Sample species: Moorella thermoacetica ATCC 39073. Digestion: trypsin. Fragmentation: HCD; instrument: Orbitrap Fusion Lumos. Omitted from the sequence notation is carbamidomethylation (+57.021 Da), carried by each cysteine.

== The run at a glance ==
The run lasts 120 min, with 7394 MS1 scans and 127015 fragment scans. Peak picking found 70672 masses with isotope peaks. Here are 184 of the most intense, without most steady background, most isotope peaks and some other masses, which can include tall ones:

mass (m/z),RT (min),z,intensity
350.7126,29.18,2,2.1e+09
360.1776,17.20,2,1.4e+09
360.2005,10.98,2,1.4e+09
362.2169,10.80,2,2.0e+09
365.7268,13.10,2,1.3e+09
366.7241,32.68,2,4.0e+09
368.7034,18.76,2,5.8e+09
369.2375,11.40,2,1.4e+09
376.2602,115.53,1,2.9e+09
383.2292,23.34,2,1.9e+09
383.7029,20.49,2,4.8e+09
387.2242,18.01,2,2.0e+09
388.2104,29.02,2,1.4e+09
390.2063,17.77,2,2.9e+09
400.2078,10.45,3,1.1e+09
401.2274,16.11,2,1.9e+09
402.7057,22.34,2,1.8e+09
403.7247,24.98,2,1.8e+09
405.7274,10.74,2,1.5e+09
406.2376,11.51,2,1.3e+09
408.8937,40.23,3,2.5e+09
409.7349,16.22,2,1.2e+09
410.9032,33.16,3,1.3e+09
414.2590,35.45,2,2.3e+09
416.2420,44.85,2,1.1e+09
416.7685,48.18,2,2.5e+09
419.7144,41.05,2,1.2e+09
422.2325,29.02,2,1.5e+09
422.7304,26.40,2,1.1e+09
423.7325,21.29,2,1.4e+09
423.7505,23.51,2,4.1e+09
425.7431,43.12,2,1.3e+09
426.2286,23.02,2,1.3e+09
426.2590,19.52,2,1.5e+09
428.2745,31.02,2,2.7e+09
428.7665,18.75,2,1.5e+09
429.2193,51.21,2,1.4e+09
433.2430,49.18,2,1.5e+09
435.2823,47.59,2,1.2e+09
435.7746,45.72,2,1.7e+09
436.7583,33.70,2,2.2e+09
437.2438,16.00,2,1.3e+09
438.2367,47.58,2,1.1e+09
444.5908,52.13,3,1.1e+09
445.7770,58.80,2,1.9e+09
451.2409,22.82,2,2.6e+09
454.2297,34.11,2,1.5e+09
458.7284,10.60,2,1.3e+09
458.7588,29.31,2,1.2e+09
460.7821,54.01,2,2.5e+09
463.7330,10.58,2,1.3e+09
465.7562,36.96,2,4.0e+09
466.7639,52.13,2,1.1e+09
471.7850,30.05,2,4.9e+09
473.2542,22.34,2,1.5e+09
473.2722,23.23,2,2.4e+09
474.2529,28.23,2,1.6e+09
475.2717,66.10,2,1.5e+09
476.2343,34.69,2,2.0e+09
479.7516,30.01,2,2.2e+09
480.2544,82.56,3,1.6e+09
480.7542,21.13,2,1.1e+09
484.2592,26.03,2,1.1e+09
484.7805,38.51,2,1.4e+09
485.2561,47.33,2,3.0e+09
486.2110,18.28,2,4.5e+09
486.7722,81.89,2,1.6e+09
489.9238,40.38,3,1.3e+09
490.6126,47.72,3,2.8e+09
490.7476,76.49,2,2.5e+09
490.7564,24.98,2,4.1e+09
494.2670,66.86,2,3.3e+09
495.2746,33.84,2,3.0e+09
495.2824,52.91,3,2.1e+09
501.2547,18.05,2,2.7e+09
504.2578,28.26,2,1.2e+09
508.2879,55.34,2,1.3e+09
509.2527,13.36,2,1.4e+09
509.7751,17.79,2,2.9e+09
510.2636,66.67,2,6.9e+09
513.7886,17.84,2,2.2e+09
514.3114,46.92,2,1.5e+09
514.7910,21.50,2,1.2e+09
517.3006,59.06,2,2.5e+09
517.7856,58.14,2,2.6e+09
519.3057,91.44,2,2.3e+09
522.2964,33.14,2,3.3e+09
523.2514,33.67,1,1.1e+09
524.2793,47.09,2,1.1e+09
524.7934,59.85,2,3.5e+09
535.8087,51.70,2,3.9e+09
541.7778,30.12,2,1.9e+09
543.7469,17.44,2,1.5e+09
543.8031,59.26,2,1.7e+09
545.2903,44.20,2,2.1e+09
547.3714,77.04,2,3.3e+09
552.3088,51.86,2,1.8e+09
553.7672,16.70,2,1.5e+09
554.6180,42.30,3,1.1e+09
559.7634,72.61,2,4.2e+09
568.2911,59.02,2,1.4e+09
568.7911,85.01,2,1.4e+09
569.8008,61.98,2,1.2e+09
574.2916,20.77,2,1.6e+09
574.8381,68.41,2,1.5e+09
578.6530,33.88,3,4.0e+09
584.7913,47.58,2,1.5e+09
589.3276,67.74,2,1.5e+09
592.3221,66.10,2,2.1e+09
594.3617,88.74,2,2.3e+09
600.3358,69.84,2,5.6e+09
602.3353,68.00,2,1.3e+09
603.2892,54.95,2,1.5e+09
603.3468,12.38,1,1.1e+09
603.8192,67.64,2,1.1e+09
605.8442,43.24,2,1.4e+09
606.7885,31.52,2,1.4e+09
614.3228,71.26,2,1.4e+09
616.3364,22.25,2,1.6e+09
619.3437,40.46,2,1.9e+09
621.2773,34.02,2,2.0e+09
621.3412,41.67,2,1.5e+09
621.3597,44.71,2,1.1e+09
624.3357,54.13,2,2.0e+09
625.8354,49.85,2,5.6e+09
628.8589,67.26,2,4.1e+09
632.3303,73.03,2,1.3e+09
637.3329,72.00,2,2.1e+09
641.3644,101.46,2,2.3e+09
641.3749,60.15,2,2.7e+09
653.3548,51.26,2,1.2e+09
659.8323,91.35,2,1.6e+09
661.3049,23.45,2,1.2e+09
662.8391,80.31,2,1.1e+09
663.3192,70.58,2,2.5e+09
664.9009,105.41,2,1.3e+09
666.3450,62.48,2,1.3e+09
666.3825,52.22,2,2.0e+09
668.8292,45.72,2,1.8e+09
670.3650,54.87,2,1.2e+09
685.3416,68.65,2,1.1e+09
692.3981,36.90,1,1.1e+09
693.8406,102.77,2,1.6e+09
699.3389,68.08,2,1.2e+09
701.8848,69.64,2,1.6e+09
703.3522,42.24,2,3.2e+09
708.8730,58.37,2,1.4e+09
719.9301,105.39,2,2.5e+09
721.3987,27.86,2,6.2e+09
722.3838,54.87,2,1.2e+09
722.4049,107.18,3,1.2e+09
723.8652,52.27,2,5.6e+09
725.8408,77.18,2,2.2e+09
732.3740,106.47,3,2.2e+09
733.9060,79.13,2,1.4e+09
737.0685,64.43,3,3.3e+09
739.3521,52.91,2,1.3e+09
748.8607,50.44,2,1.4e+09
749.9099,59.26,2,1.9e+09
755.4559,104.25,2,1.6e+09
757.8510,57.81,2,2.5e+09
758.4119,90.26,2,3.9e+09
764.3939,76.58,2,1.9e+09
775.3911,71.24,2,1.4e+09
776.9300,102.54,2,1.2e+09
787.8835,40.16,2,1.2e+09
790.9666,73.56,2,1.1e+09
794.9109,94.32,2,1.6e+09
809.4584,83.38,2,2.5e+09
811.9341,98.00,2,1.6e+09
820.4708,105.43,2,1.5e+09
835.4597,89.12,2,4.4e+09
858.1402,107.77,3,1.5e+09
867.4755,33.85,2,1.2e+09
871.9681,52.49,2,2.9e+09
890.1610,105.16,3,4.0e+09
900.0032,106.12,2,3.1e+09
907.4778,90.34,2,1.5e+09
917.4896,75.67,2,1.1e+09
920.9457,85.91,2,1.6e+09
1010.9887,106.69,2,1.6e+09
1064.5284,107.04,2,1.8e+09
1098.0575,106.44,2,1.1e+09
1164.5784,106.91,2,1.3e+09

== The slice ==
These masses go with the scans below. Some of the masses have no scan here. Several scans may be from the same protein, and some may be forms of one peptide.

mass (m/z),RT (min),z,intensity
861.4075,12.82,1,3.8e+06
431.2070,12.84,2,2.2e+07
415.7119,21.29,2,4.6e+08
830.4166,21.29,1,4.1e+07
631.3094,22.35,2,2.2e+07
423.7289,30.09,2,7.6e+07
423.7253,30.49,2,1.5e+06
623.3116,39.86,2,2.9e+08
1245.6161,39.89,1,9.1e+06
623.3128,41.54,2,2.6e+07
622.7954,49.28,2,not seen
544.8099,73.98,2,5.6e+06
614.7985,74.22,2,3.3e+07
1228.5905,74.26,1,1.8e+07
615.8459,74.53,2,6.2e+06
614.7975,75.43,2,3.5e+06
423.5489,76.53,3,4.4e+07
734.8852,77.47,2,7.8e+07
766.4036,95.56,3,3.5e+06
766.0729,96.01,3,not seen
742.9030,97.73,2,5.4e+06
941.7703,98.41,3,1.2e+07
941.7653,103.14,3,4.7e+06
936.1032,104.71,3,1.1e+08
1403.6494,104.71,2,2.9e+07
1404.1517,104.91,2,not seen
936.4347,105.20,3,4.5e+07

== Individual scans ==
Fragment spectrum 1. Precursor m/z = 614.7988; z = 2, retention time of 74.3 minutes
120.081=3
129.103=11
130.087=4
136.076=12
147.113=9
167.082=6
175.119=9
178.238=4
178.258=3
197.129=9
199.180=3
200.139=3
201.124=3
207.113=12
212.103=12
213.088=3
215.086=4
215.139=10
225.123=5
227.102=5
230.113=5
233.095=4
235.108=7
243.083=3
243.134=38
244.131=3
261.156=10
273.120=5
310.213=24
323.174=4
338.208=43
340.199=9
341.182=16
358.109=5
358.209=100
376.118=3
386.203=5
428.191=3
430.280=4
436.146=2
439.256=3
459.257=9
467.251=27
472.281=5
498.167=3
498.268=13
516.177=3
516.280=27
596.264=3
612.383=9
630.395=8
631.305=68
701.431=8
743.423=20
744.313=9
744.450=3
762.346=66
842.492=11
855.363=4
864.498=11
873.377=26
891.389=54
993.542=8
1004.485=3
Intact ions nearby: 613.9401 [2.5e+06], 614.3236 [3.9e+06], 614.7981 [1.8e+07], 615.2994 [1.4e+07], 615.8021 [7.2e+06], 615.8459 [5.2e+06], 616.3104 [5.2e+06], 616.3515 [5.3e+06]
Likeliest peptide: [Gln->pyro-Glu]-QLIEMDGTPNK - secure, 99%
Identified fragments: 358.209: y3; 631.305: y6; 762.346: y7; 891.389: y8; 338.208: b3; 243.134: int(IE); 516.280: y5; 467.251: b4; 873.377: y8-H2O; 310.213: a3; 341.182: y3-NH3; 498.268: y5-H2O; 207.113: b2-H2O; 212.103: int(PN); 129.103: y1-H2O; 215.139: int(IE-CO); 261.156: y2; 340.199: y3-H2O; 147.113: y1; 459.257: y4; 197.129: a2; 225.123: b2; 358.109: int(EMD-H2O); 130.087: y1-NH3; 244.131: y2-NH3; 439.256: a4; 376.118: int(EMD)
Probably co-isolated: AYEYASLLAAR, 2+, precursor 614.32. Ions: 175.119: y1; 235.108: b2; 430.280: y4; 630.395: y6; 701.431: y7; 864.498: y8; 993.542: y9

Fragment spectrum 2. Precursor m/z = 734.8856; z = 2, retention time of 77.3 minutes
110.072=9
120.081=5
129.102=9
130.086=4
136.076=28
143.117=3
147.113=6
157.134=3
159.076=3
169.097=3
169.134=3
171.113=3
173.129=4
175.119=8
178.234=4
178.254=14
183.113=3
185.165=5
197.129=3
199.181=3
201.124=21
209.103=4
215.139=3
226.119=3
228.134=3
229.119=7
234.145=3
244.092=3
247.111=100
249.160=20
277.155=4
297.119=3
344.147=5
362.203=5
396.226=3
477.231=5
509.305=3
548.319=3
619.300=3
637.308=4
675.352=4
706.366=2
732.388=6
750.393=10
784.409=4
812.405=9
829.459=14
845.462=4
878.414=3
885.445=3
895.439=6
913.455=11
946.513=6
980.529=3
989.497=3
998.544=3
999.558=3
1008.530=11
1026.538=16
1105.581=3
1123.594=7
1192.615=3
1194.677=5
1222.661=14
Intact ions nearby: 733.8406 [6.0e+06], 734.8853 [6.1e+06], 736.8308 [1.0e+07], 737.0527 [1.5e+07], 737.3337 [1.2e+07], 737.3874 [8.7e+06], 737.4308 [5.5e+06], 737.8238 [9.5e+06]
Likeliest peptide: YLGGVNAHTLPVPM - secure, 99%
Identified fragments: 247.111: y2; 136.076: Imm-Y; 249.160: a2; 1026.538: b10; 1222.661: b12; 1008.530: b10-H2O; 913.455: b9; 812.405: b8; 110.072: Imm-H; 1123.594: b11; 895.439: b9-H2O; 675.352: b7; 277.155: b2; 209.103: int(AH); 784.409: a8; 169.134: int(PV-CO); 998.544: a10; 171.113: int(LG); 215.139: int(TL); 197.129: int(PV); 1192.615: y12; 143.117: int(LG-CO); 228.134: int(LGG); 1105.581: b11-H2O

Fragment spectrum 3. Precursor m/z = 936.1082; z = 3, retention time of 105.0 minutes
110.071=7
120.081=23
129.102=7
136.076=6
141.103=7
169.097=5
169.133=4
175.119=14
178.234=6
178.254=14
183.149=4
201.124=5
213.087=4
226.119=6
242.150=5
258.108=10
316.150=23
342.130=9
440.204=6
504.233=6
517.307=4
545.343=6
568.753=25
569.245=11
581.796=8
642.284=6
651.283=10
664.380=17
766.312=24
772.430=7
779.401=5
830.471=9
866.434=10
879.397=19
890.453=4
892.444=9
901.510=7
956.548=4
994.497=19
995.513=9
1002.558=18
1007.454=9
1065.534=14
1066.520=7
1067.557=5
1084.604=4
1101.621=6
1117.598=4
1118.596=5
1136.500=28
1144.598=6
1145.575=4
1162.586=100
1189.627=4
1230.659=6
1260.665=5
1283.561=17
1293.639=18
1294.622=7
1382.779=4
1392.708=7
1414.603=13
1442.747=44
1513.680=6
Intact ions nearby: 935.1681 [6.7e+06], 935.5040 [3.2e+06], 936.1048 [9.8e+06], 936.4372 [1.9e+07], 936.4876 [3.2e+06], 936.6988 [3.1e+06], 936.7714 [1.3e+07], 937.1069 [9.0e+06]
Likeliest peptide: HADNNVDIQEFMVMPAGASDFASALR - probable, 90%
Identified fragments: 1162.586: y12; 1136.500: b10; 568.753: b10++; 766.312: b7; 120.081: Imm-F; 994.497: y10; 879.397: b8; 1293.639: y13; 1283.561: b11; 664.380: y6; 1065.534: y11; 175.119: y1; 1414.603: b12; 258.108: int(QE); 866.434: y8; 651.283: b6; 1007.454: b9; 581.796: y12++; 1392.708: y14; 141.103: int(PA-CO); 110.071: Imm-H; 504.233: b9++; 642.284: b11++; 1513.680: b13; 226.119: int(PAG); 440.204: b8++; 779.401: y7; 242.150: int(IQ); 169.097: int(PA); 1145.575: y12-NH3; 517.307: y5

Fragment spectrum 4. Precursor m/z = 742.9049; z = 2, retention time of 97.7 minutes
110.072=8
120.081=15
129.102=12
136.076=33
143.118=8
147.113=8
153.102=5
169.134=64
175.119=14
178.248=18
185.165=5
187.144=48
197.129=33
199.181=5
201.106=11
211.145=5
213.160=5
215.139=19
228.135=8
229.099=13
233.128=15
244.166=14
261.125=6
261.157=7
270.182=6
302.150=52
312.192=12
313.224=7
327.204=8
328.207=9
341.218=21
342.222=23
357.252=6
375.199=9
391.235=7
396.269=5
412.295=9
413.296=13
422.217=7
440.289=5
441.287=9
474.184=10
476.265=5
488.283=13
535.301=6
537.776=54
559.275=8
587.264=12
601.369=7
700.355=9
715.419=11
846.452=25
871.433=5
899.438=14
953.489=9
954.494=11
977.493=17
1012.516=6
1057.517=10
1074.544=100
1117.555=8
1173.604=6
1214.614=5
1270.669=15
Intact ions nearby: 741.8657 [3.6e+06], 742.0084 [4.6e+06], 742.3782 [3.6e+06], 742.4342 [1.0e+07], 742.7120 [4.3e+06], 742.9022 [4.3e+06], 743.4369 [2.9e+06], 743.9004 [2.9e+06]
Likeliest peptide: TLPVPMMNILNGGK - secure, 99%
Identified fragments: 1074.544: y10; 537.776: y10++; 187.144: a2; 197.129: b2-H2O; 846.452: y8; 341.218: int(NIL); 215.139: b2; 977.493: y9; 1270.669: y12; 488.283: y5; 229.099: int(PM); 129.102: y1-H2O; 312.192: b3; 201.106: int(PM-CO); 474.184: int(PMMN); 1057.517: y10-NH3; 700.355: int(PMMNIL); 375.199: y4; 228.135: int(NI); 147.113: y1; 601.369: y6; 261.157: y3; 1173.604: y11; 211.145: int(LP)

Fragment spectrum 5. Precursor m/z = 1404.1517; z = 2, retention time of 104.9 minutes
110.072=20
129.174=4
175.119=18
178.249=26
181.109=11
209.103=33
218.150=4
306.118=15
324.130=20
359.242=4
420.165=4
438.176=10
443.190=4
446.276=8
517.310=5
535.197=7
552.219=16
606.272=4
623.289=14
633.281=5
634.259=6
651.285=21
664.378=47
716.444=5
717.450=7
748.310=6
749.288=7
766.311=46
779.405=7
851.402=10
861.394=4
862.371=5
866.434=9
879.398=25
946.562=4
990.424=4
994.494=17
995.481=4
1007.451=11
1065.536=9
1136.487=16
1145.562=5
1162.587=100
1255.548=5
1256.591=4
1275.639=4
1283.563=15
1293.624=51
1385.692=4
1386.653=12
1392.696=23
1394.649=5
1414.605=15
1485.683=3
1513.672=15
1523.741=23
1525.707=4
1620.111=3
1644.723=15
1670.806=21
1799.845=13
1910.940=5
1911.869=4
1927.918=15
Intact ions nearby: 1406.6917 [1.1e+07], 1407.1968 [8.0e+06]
Likeliest peptide: HADNNVDIQEFMVMPAGASDFASALR isolated at M+1 - secure, 99%
Identified fragments: 1162.587: y12; 1293.624: y13; 664.378: y6; 766.311: b7; 209.103: b2; 879.398: b8; 1392.696: y14; 1523.741: y15; 651.285: b6; 1670.806: y16; 324.130: b3; 110.072: Imm-H; 175.119: y1; 994.494: y10; 1136.487: b10; 552.219: b5; 1283.563: b11; 1513.672: b13; 1927.918: y18; 306.118: b3-H2O; 1644.723: b14; 1414.605: b12; 623.289: a6; 1799.845: y17; 181.109: a2; 1007.451: b9; 851.402: a8; 438.176: b4; 866.434: y8; 1065.536: y11; 446.276: y4; 779.405: y7; 749.288: b7-NH3; 634.259: b6-NH3; 748.310: b7-H2O; 1145.562: y12-NH3; 862.371: b8-NH3; 517.310: y5; 1394.649: p-H2O++; 633.281: b6-H2O; 359.242: y3; 443.190: int(DNNV); 990.424: b9-NH3; 420.165: b4-H2O; 861.394: b8-H2O; 1485.683: a13

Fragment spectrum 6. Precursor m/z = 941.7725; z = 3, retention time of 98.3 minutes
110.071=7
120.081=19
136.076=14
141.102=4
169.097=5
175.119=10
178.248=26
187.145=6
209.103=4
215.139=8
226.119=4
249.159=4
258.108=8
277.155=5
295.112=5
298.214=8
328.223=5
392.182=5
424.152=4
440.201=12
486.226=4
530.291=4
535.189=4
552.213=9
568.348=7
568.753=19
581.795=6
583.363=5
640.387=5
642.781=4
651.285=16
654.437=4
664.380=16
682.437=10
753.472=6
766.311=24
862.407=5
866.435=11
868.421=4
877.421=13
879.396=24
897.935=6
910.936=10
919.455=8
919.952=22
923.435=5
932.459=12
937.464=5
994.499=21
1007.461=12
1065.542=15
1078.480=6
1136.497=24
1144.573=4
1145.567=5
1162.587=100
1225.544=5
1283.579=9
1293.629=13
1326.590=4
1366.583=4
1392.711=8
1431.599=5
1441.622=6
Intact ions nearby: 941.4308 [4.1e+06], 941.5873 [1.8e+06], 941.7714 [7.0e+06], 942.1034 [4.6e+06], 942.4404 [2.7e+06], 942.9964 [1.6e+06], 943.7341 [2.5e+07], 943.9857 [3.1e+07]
Likeliest peptide: HADNNVDIQEFM[Oxidation]VMPAGASDFASALR isolated at M+1 - secure, 98%
Identified fragments: 1162.587: y12; 766.311: b7; 879.396: b8; 1136.497: b10; 994.499: y10; 120.081: Imm-F; 568.753: b10++; 664.380: y6; 651.285: b6; 1065.542: y11; 1293.629: y13; 440.201: b8++; 1007.461: b9; 866.435: y8; 175.119: y1; 552.213: b5; 1283.579: b11; 919.455: y9-H2O; 1392.711: y14; 258.108: int(QE); 110.071: Imm-H; 581.795: y12++; 937.464: y9; 1145.567: y12-NH3; 295.112: int(FM[Oxidation]); 169.097: int(PA); 424.152: int(EFM[Oxidation]); 226.119: int(PAG); 535.189: b5-NH3; 1144.573: y12-H2O; 141.102: int(PA-CO); 209.103: b2

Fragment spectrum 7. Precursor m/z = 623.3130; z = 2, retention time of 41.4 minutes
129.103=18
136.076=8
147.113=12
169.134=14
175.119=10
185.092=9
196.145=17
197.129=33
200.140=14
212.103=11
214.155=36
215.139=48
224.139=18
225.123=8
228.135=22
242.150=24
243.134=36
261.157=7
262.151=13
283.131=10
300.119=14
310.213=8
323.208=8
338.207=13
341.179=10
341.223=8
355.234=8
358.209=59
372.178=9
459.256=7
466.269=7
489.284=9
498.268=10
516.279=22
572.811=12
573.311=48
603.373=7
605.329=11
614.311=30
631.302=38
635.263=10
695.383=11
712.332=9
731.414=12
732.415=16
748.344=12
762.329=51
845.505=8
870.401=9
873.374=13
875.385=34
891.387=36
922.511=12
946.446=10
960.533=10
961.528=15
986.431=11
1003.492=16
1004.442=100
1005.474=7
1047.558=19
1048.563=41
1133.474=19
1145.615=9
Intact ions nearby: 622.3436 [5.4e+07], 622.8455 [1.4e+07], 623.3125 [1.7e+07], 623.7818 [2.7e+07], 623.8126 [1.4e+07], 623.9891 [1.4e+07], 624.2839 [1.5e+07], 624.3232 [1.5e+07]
Against scan 1, this peptide measures about 17.03 Da heavier. The peaks in common include that scan's y1, y2, y3, y4, y5, y6 and y8. Moved by the same mass: that scan's b2 to 242.150, b3 to 355.234.
Likeliest peptide: QLIEMDGTPNK - secure, 99%
Identified fragments: 358.209: y3; 631.302: y6; 214.155: a2; 891.387: y8; 614.311: p-H2O++; 242.150: b2; 516.279: y5; 129.103: y1-H2O; 224.139: b2-H2O; 338.207: b3-NH3; 873.374: y8-H2O; 147.113: y1; 341.179: y3-NH3; 498.268: y5-H2O; 870.401: b8-H2O; 712.332: b6-H2O; 355.234: b3; 225.123: b2-NH3; 459.256: y4; 466.269: b4-H2O; 261.157: y2

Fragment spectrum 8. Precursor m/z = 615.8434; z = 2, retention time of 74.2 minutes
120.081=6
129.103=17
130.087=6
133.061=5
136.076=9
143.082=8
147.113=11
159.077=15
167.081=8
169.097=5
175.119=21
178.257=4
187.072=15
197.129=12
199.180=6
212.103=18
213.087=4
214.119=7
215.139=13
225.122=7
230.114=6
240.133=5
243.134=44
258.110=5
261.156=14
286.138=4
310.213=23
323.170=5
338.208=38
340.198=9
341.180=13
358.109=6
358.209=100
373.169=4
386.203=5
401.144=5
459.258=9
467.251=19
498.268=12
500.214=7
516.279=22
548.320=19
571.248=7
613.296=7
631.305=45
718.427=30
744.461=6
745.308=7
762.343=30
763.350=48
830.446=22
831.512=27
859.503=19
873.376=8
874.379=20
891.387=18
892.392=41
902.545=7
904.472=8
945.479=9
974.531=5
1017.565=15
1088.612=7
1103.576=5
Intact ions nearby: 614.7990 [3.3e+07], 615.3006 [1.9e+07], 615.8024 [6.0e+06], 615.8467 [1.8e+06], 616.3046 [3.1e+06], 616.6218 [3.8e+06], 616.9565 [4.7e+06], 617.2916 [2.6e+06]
Likeliest peptide: AAADALGLPLYR - secure, 99%
Identified fragments: 718.427: y6; 831.512: y7; 175.119: y1; 548.320: y4; 1017.565: y9; 136.076: Imm-Y; 143.082: b2; 214.119: b3; 902.545: y8; 1088.612: y10

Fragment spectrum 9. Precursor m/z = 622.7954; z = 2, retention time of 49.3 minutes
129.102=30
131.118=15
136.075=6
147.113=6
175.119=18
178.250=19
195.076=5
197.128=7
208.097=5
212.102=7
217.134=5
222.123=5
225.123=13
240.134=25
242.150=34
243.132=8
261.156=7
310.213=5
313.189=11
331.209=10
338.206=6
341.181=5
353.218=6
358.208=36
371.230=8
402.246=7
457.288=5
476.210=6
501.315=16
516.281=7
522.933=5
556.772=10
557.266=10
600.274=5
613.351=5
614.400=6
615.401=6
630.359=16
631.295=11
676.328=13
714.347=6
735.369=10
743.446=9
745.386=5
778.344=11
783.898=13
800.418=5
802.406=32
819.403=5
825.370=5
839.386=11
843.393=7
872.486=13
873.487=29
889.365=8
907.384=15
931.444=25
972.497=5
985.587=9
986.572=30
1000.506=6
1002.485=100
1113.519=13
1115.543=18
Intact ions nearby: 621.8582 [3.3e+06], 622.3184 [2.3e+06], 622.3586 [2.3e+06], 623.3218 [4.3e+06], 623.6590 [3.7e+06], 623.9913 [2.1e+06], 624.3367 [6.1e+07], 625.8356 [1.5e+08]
Compared with scan 1, the neutral mass is about 15.99 Da heavier. The peaks in common include scan 1's b2, b3, y1, y2, y3 and y5. Shifted by that mass: scan 1's y7 to 778.344, y8 to 907.384.
Likeliest peptide: [Gln->pyro-Glu]-QLIEM[Oxidation]DGTPNK - secure, 99%
Identified fragments: 358.208: y3; 129.102: y1-H2O; 1115.543: y10-H2O; 907.384: y8; 225.123: b2; 778.344: y7; 889.365: y8-H2O; 516.281: y5; 197.128: a2; 261.156: y2; 714.347: y7-CH4SO; 338.206: b3; 147.113: y1; 341.181: y3-NH3; 208.097: b2-NH3; 310.213: a3
Probably co-isolated: IQAEGDEAVGVR, 2+, precursor 622.32. Ions: 175.119: y1; 242.150: b2; 313.189: b3; 331.209: y3; 501.315: y5; 630.359: y6; 745.386: y7; 802.406: y8; 931.444: y9; 1002.485: y10

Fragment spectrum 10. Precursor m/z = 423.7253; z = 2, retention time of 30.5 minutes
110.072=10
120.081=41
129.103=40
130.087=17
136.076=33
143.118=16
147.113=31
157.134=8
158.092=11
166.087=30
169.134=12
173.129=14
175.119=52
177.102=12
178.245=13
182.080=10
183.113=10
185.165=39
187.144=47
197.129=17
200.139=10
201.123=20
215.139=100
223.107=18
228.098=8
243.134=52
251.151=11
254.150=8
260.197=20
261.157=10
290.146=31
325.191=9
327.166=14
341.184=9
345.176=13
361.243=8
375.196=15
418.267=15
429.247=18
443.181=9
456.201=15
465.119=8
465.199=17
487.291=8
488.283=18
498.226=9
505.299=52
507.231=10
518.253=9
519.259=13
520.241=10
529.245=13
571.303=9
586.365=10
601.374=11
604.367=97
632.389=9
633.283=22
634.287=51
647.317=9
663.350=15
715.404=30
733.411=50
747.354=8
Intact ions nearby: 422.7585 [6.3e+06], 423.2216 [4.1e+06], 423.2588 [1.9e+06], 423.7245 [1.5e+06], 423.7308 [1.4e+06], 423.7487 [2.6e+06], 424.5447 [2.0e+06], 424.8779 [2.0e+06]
Relative to scan 4, the neutral mass is about 638.36 Da lighter. Shared peaks include scan 4's y1, y3, y4, y5 and y6.
Likeliest peptide: MNILNGGK - probable, 90%
Identified fragments: 129.103: y1-H2O; 147.113: y1; 715.404: y7; 488.283: y5; 130.087: y1-NH3; 375.196: y4; 601.374: y6; 261.157: y3

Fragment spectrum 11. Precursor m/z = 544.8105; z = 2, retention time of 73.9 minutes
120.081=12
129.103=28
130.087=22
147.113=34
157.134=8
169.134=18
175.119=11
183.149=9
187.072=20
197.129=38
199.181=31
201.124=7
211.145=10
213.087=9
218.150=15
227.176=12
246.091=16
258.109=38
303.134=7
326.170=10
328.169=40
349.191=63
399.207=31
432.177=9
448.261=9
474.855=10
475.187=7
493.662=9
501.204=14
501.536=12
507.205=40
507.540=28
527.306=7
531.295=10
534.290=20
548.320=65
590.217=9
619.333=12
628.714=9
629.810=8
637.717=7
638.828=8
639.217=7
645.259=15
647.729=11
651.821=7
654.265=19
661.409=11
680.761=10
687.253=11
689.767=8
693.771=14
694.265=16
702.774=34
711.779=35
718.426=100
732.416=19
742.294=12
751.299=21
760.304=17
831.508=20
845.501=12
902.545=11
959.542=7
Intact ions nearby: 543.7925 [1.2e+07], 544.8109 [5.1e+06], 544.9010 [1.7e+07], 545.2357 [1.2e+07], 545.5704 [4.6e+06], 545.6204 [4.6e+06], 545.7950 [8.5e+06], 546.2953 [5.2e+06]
Relative to scan 8, the neutral mass is about 142.07 Da lighter. Shared peaks include that scan's y1, y4, y6, y7 and y8.
Likeliest peptide: ADALGLPLYR - secure, 99%
Identified fragments: 718.426: y6; 548.320: y4; 258.109: b3; 831.508: y7; 187.072: b2; 175.119: y1; 902.545: y8; 661.409: y5; 531.295: y4-NH3

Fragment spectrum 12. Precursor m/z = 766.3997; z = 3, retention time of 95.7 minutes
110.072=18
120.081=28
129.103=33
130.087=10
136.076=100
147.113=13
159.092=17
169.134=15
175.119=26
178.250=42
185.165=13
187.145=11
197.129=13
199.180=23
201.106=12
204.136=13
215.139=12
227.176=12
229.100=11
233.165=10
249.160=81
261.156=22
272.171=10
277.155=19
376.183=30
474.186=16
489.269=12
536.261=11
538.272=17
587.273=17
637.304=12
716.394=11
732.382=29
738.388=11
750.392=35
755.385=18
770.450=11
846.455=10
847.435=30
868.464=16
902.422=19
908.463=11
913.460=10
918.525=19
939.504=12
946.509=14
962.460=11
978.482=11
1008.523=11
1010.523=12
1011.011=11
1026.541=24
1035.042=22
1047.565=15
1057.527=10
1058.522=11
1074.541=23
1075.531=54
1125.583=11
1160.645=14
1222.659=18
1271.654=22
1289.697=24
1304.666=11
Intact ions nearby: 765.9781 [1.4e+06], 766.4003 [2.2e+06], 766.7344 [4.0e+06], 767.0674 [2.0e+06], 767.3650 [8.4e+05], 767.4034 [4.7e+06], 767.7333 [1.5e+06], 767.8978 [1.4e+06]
Relative to scan 2, the neutral mass is about 828.42 Da heavier. Recurring here: scan 2's b2, b9, b10 and b12. Moved by the same mass: scan 2's y2 to 1075.531 (y10 here).
Likeliest peptide: YLGGVNAHTLPVPMMNILN[Deamidated]GGK - secure, 99%
Identified fragments: 136.076: Imm-Y; 249.160: a2; 1075.531: y10; 129.103: y1-H2O; 847.435: y8; 376.183: y4; 1026.541: b10; 199.180: int(IL-CO); 261.156: y3; 1271.654: y12; 277.155: b2; 1222.659: b12; 110.072: Imm-H; 587.273: int(PMMNI); 538.272: y10++; 474.186: int(PMMN); 169.134: int(PV-CO); 197.129: int(PV); 147.113: y1; 204.136: y2; 489.269: y5; 201.106: int(PM-CO); 227.176: int(IL); 215.139: int(TL); 229.100: int(PM); 1008.523: b10-H2O; 978.482: y9; 1011.011: y20++; 716.394: y7; 187.145: int(TL-CO); 130.087: y1-NH3; 913.460: b9

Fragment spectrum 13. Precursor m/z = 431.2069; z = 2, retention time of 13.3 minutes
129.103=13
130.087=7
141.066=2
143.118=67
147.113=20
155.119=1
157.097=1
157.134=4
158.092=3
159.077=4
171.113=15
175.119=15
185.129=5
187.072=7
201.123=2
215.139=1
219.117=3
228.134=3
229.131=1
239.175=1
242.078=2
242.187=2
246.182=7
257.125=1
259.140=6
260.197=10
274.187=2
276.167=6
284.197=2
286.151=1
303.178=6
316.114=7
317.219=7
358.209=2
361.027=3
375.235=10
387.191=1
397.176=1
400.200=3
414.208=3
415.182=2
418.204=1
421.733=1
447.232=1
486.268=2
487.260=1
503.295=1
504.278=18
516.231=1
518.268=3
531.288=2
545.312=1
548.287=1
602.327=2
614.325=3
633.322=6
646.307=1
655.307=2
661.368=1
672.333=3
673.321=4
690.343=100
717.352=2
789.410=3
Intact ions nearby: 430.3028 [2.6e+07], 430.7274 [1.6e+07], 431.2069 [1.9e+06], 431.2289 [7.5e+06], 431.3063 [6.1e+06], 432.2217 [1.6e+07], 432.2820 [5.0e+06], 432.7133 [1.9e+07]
Likeliest peptide: GSDALDQR - probable, 90%
Identified fragments: 175.119: y1; 303.178: y2; 158.092: y1-NH3; 531.288: y4; 602.327: y5; 717.352: y6; 242.078: b3-H2O; 286.151: y2-NH3; 418.204: y3

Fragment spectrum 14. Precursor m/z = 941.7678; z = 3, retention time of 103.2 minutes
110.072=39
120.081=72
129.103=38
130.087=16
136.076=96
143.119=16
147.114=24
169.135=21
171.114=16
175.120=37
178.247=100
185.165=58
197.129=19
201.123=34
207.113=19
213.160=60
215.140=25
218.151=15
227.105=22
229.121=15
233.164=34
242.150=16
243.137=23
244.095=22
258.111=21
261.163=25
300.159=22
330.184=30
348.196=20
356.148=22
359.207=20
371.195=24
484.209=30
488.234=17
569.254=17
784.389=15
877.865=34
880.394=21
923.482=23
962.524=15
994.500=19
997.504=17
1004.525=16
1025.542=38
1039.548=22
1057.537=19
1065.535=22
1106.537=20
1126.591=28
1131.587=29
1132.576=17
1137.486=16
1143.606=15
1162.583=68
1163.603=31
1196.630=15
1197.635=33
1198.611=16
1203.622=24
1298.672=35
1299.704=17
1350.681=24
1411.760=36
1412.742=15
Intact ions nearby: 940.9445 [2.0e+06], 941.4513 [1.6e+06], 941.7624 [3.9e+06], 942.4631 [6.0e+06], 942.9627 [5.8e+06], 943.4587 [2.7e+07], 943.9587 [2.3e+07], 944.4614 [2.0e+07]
Likeliest peptide: HADN[Deamidated]NVDIQEFMVM[Oxidation]PAGASDFASALR - outside chance, 15% / HADN[Deamidated]NVDIQEFM[Oxidation]VMPAGASDFASALR - outside chance, 15% / HADNN[Deamidated]VDIQEFM[Oxidation]VMPAGASDFASALR - outside chance, 10%
Localization is not certain.
Identified fragments (first sequence): 120.081: Imm-F; 1162.583: y12; 110.072: Imm-H; 175.120: y1; 1065.535: y11; 880.394: b8; 994.500: y10; 569.254: b10++; 1137.486: b10

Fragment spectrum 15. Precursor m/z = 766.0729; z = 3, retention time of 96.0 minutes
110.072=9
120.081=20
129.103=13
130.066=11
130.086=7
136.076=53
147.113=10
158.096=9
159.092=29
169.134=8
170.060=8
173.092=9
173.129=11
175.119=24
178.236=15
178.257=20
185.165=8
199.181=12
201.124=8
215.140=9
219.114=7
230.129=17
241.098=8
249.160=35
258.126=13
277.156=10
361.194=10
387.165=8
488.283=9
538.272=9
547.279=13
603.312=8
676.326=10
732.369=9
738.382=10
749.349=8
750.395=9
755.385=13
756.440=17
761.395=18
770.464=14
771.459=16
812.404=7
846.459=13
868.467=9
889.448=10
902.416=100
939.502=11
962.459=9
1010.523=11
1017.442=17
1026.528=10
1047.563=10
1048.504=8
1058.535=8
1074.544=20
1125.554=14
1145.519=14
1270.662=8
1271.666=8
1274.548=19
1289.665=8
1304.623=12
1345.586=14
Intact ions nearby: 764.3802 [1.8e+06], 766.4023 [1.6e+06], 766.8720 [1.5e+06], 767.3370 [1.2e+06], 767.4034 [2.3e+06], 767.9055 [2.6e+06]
Relative to scan 12, this peptide measures about 0.98 Da lighter. The peaks in common include that scan's b2, b10 and y1. Shifted by that mass, divided by the ion's charge: that scan's y5 to 488.283, y8 to 846.459, y10 to 1074.544, y12 to 1270.662, y20++ to 1010.523.
Likeliest peptide: YLGGVNAHTLPVPMMNILNGGK - probable, 90%
Identified fragments: 136.076: Imm-Y; 249.160: a2; 1074.544: y10; 129.103: y1-H2O; 846.459: y8; 1010.523: y20++; 1026.528: b10; 277.156: b2; 147.113: y1; 488.283: y5; 110.072: Imm-H; 1271.666: y12 isotope; 1270.662: y12; 603.312: b12-NH3++; 812.404: b8; 130.086: y1-NH3

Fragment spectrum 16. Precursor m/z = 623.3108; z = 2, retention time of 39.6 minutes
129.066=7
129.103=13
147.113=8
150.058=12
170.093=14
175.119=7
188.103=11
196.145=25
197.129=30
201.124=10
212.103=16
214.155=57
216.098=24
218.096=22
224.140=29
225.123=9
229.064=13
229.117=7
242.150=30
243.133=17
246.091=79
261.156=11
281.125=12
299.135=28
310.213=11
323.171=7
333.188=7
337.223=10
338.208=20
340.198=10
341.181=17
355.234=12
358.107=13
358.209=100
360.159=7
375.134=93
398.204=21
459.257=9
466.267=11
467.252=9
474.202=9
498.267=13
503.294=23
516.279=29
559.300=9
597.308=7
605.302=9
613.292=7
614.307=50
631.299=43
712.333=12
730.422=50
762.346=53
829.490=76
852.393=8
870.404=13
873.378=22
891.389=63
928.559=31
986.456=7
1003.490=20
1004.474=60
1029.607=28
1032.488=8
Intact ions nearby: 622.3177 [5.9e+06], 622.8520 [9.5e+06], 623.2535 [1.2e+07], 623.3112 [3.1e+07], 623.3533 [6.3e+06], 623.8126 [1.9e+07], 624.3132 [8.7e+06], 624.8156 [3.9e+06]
Same precursor as scan 7, but 2 min earlier. Recurring here: that scan's b3, y1, y2, y3, y4, y5, y6 and y8.
Likeliest peptide: QLIEMDGTPNK - secure, 99%
Identified fragments: 358.209: y3; 891.389: y8; 1004.474: y9; 214.155: a2; 762.346: y7; 614.307: p-H2O++; 631.299: y6; 242.150: b2; 516.279: y5; 224.140: b2-H2O; 873.378: y8-H2O; 338.208: b3-NH3; 341.181: y3-NH3; 243.133: int(IE); 212.103: int(PN); 870.404: b8-H2O; 498.267: y5-H2O; 129.103: y1-H2O; 355.234: b3; 712.333: b6-H2O; 466.267: b4-H2O; 261.156: y2; 340.198: y3-H2O; 337.223: b3-H2O; 225.123: b2-NH3; 459.257: y4; 467.252: b4-NH3; 147.113: y1; 613.292: y6-H2O; 986.456: y9-H2O; 597.308: b5-H2O
Probably co-isolated: NTTVVVQGITGR, 2+, precursor 622.85. Ions: 175.119: y1; 216.098: b2; 333.188: y3; 503.294: y5; 730.422: y7; 829.490: y8; 928.559: y9; 1029.607: y10

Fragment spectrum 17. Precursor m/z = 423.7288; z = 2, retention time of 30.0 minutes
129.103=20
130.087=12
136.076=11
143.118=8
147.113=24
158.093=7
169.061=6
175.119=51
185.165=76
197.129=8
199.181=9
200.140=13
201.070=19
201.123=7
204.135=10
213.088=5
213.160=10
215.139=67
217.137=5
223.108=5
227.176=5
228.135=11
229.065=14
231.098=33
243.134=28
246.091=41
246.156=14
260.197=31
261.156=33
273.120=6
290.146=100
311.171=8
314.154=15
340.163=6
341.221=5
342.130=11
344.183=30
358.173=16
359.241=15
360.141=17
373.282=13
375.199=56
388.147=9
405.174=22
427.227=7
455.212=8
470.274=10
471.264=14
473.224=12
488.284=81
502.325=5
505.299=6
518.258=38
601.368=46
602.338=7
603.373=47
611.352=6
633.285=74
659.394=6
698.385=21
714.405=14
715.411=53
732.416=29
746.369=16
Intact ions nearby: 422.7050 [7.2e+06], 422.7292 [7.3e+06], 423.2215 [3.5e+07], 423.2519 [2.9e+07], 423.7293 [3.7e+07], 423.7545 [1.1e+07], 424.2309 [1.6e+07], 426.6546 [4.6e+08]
The same precursor as scan 10. Shared peaks include that scan's y1, y3, y4, y5, y6 and y7.
Likeliest peptide: MNILNGGK - secure, 99%
Identified fragments: 488.284: y5; 375.199: y4; 715.411: y7; 601.368: y6; 246.091: b2; 261.156: y3; 147.113: y1; 698.385: y7-NH3; 129.103: y1-H2O; 358.173: y4-NH3; 229.065: b2-NH3; 130.087: y1-NH3; 204.135: y2; 341.221: int(NIL)

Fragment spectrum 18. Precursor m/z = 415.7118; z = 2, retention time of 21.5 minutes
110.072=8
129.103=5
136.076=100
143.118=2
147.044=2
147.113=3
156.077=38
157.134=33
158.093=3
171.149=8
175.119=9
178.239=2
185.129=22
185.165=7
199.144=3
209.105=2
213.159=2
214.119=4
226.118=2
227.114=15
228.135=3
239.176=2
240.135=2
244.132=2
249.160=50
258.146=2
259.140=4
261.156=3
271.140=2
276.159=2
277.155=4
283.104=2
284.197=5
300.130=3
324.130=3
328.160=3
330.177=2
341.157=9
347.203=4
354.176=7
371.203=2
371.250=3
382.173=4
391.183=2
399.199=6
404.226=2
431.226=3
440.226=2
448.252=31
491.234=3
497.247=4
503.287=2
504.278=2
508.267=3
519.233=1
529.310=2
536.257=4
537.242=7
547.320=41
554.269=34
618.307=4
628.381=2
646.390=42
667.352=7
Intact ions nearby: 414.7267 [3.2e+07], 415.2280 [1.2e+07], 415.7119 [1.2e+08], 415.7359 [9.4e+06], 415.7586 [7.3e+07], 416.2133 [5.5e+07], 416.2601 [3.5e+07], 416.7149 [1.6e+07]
Likeliest peptide: YLGGVNAH - secure, 99%
Identified fragments: 136.076: Imm-Y; 249.160: a2; 156.077: y1; 554.269: y6; 227.114: y2; 341.157: y3; 110.072: Imm-H; 537.242: y6-NH3; 667.352: y7; 277.155: b2; 497.247: y5; 214.119: int(VN); 328.160: int(GGVN); 324.130: y3-NH3; 228.135: int(LGG); 440.226: y4; 209.105: y2-H2O; 271.140: int(GVN)

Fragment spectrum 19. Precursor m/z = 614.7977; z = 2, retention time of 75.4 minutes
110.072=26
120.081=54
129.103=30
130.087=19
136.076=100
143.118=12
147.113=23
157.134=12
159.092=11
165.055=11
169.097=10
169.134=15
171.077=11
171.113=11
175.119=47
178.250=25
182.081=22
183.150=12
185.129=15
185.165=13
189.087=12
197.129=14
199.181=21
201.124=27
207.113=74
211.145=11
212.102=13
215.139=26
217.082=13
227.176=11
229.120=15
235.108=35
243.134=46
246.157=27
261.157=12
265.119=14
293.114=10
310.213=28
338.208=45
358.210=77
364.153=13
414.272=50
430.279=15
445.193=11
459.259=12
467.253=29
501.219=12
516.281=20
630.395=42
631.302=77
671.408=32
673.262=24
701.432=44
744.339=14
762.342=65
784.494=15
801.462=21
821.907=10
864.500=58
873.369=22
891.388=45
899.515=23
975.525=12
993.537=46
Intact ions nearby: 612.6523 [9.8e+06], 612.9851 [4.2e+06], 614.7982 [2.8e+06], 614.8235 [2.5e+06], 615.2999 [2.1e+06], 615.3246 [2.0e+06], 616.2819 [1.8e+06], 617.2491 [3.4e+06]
Same precursor as scan 1. The peaks in common include that scan's y1, y2, y3, y4, y5, y6, y7 and y8.
Likeliest peptide: [Gln->pyro-Glu]-QLIEMDGTPNK - secure, 99%
Identified fragments: 631.302: y6; 358.210: y3; 207.113: b2-H2O; 762.342: y7; 891.388: y8; 338.208: b3; 129.103: y1-H2O; 467.253: b4; 310.213: a3; 147.113: y1; 873.369: y8-H2O; 516.281: y5; 130.087: y1-NH3; 197.129: a2; 744.339: y7-H2O; 261.157: y2; 459.259: y4
Probably co-isolated: AYEYASLLAAR, 2+, precursor 614.32. Ions: 175.119: y1; 235.108: b2; 246.157: y2; 364.153: b3; 430.279: y4; 630.395: y6; 701.432: y7; 864.500: y8; 993.537: y9

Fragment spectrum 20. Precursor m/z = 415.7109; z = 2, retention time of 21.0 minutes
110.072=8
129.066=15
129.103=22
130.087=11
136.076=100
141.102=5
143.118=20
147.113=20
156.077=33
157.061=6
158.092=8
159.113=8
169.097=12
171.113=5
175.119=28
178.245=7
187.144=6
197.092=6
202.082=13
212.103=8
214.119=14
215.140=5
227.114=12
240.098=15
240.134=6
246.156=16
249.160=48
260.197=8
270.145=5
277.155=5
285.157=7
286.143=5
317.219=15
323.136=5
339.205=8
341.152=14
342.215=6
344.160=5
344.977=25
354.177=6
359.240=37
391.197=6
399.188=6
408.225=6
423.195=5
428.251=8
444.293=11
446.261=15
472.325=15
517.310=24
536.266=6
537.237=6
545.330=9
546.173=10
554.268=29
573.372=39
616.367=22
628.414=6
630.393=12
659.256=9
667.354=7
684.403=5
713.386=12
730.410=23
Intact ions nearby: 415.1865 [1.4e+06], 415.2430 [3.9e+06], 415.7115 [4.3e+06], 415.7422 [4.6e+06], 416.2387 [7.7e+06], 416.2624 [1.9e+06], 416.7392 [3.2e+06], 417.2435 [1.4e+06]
Same precursor as scan 18 and at about the same time. Recurring here: scan 18's b2, y1, y2, y6 and y7.
Likeliest peptide: YLGGVNAH - secure, 99%
Identified fragments: 136.076: Imm-Y; 249.160: a2; 156.077: y1; 554.268: y6; 214.119: int(GGV); 227.114: y2; 212.103: y4-NH3++; 110.072: Imm-H; 285.157: int(VNA); 667.354: y7; 537.237: y6-NH3; 391.197: b4; 423.195: y4-NH3; 277.155: b2

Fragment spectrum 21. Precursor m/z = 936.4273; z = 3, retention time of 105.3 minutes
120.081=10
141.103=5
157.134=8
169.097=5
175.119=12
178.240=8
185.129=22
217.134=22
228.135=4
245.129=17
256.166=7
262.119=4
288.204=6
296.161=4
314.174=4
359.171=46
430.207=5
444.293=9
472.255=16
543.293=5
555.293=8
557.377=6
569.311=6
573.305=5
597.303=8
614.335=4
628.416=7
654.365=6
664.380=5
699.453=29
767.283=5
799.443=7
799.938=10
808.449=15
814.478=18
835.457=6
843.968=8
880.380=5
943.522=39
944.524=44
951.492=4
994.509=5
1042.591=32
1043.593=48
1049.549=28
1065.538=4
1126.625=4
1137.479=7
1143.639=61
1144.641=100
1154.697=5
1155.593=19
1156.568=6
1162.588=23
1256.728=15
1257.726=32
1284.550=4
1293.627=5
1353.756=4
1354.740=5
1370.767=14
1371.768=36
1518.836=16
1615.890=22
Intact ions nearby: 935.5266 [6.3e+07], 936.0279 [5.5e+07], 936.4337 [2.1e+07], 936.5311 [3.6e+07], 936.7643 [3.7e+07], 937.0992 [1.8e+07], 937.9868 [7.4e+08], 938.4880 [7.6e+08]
Likeliest peptide: HADN[Deamidated]NVDIQEFMVMPAGASDFASALR - uncertain, 45% / HADNN[Deamidated]VDIQEFMVMPAGASDFASALR - uncertain, 40%
Localization is not certain.
Identified fragments (first sequence): 1162.588: y12; 175.119: y1; 120.081: Imm-F; 1137.479: b10; 288.204: y2; 880.380: b8; 1293.627: y13; 664.380: y6; 1065.538: y11; 1284.550: b11

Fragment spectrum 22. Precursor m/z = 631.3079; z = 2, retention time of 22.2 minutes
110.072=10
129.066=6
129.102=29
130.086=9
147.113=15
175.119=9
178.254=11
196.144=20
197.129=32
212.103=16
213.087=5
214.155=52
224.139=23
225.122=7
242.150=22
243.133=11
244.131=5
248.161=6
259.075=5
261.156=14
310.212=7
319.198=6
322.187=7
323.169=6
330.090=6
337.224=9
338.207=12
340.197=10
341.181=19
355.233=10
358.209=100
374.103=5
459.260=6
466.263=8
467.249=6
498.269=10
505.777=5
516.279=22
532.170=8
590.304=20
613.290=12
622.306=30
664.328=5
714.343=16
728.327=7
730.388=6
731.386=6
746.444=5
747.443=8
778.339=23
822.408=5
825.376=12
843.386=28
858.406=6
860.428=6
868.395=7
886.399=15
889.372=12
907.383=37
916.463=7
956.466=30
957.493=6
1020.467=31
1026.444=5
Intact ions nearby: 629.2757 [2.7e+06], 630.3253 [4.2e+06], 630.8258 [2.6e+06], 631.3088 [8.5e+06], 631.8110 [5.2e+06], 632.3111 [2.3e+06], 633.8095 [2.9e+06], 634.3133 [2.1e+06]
Relative to scan 7, this peptide measures about 15.99 Da heavier. Shared peaks include scan 7's b2, b3, y1, y2, y3, y4 and y5. Shifted by that mass: scan 7's y8 to 907.383.
Likeliest peptide: QLIEM[Oxidation]DGTPNK - secure, 99%
Identified fragments: 358.209: y3; 214.155: a2; 907.383: y8; 1020.467: y9; 622.306: p-H2O++; 956.466: y9-CH4SO; 129.102: y1-H2O; 843.386: y8-CH4SO; 224.139: b2-H2O; 778.339: y7; 242.150: b2; 516.279: y5; 341.181: y3-NH3; 212.103: int(PN); 714.343: y7-CH4SO; 886.399: b8-H2O; 147.113: y1; 261.156: y2; 338.207: b3-NH3; 889.372: y8-H2O; 243.133: int(IE); 498.269: y5-H2O; 340.197: y3-H2O; 355.233: b3; 130.086: y1-NH3; 337.224: b3-H2O; 466.263: b4-H2O; 728.327: b6-H2O; 225.122: b2-NH3; 459.260: y4; 467.249: b4-NH3; 244.131: y2-NH3

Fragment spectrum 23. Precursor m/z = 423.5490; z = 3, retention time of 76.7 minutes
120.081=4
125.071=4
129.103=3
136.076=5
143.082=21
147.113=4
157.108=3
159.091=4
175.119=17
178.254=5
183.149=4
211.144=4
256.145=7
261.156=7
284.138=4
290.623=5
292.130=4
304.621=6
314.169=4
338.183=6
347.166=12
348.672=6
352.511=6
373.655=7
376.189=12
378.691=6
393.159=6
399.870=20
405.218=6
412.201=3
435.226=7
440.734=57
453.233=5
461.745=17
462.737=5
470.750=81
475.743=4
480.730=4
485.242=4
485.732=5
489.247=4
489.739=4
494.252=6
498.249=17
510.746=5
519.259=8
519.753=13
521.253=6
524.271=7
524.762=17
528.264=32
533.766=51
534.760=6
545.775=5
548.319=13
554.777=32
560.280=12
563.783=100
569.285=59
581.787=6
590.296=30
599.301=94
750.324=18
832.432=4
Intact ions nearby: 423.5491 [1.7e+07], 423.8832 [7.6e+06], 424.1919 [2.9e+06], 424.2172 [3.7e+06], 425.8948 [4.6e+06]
Likeliest peptide: unidentified

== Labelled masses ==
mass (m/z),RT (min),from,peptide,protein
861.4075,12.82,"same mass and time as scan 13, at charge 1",GSDALDQR,eno
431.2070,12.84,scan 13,GSDALDQR,eno
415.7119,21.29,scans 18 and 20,YLGGVNAH,eno
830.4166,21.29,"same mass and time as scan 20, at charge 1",YLGGVNAH,eno
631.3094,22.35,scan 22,QLIEM[Oxidation]DGTPNK,eno
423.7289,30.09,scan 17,MNILNGGK,eno
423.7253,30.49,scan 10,MNILNGGK,eno
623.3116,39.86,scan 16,QLIEMDGTPNK,eno
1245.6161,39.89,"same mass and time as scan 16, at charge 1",QLIEMDGTPNK,eno
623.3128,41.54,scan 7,QLIEMDGTPNK,eno
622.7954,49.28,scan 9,[Gln->pyro-Glu]-QLIEM[Oxidation]DGTPNK,eno
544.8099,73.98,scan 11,ADALGLPLYR,eno
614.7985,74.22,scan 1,[Gln->pyro-Glu]-QLIEMDGTPNK,eno
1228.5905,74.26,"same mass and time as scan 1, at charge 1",[Gln->pyro-Glu]-QLIEMDGTPNK,eno
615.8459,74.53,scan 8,AAADALGLPLYR,eno
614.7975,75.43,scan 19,[Gln->pyro-Glu]-QLIEMDGTPNK,eno
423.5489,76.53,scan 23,unassigned,-
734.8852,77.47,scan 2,YLGGVNAHTLPVPM,eno
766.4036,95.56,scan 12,YLGGVNAHTLPVPMMNILN[Deamidated]GGK,eno
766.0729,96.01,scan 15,YLGGVNAHTLPVPMMNILNGGK,eno
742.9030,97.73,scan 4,TLPVPMMNILNGGK,eno
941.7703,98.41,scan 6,HADNNVDIQEFM[Oxidation]VMPAGASDFASALR isolated at M+1,eno
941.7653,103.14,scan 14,HADN[Deamidated]NVDIQEFMVM[Oxidation]PAGASDFASALR (only a guess),"eno, if the peptide is right"
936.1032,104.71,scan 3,HADNNVDIQEFMVMPAGASDFASALR,eno
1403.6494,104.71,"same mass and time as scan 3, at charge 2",HADNNVDIQEFMVMPAGASDFASALR,eno
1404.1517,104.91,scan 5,HADNNVDIQEFMVMPAGASDFASALR isolated at M+1,eno
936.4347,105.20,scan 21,HADN[Deamidated]NVDIQEFMVMPAGASDFASALR (site uncertain),eno

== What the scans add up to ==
- Scans 1, 2, 3, 4, 5, 6, 7, 8, 9, 10, 11, 12, 13, 15, 16, 17, 18, 19, 20, 21 and 22: 10 peptides of Enolase (eno, Q2RLT8). These scans cover residues 81-88, 93-103 and 121-180 of its 428 residues. Scan 14 may belong here too.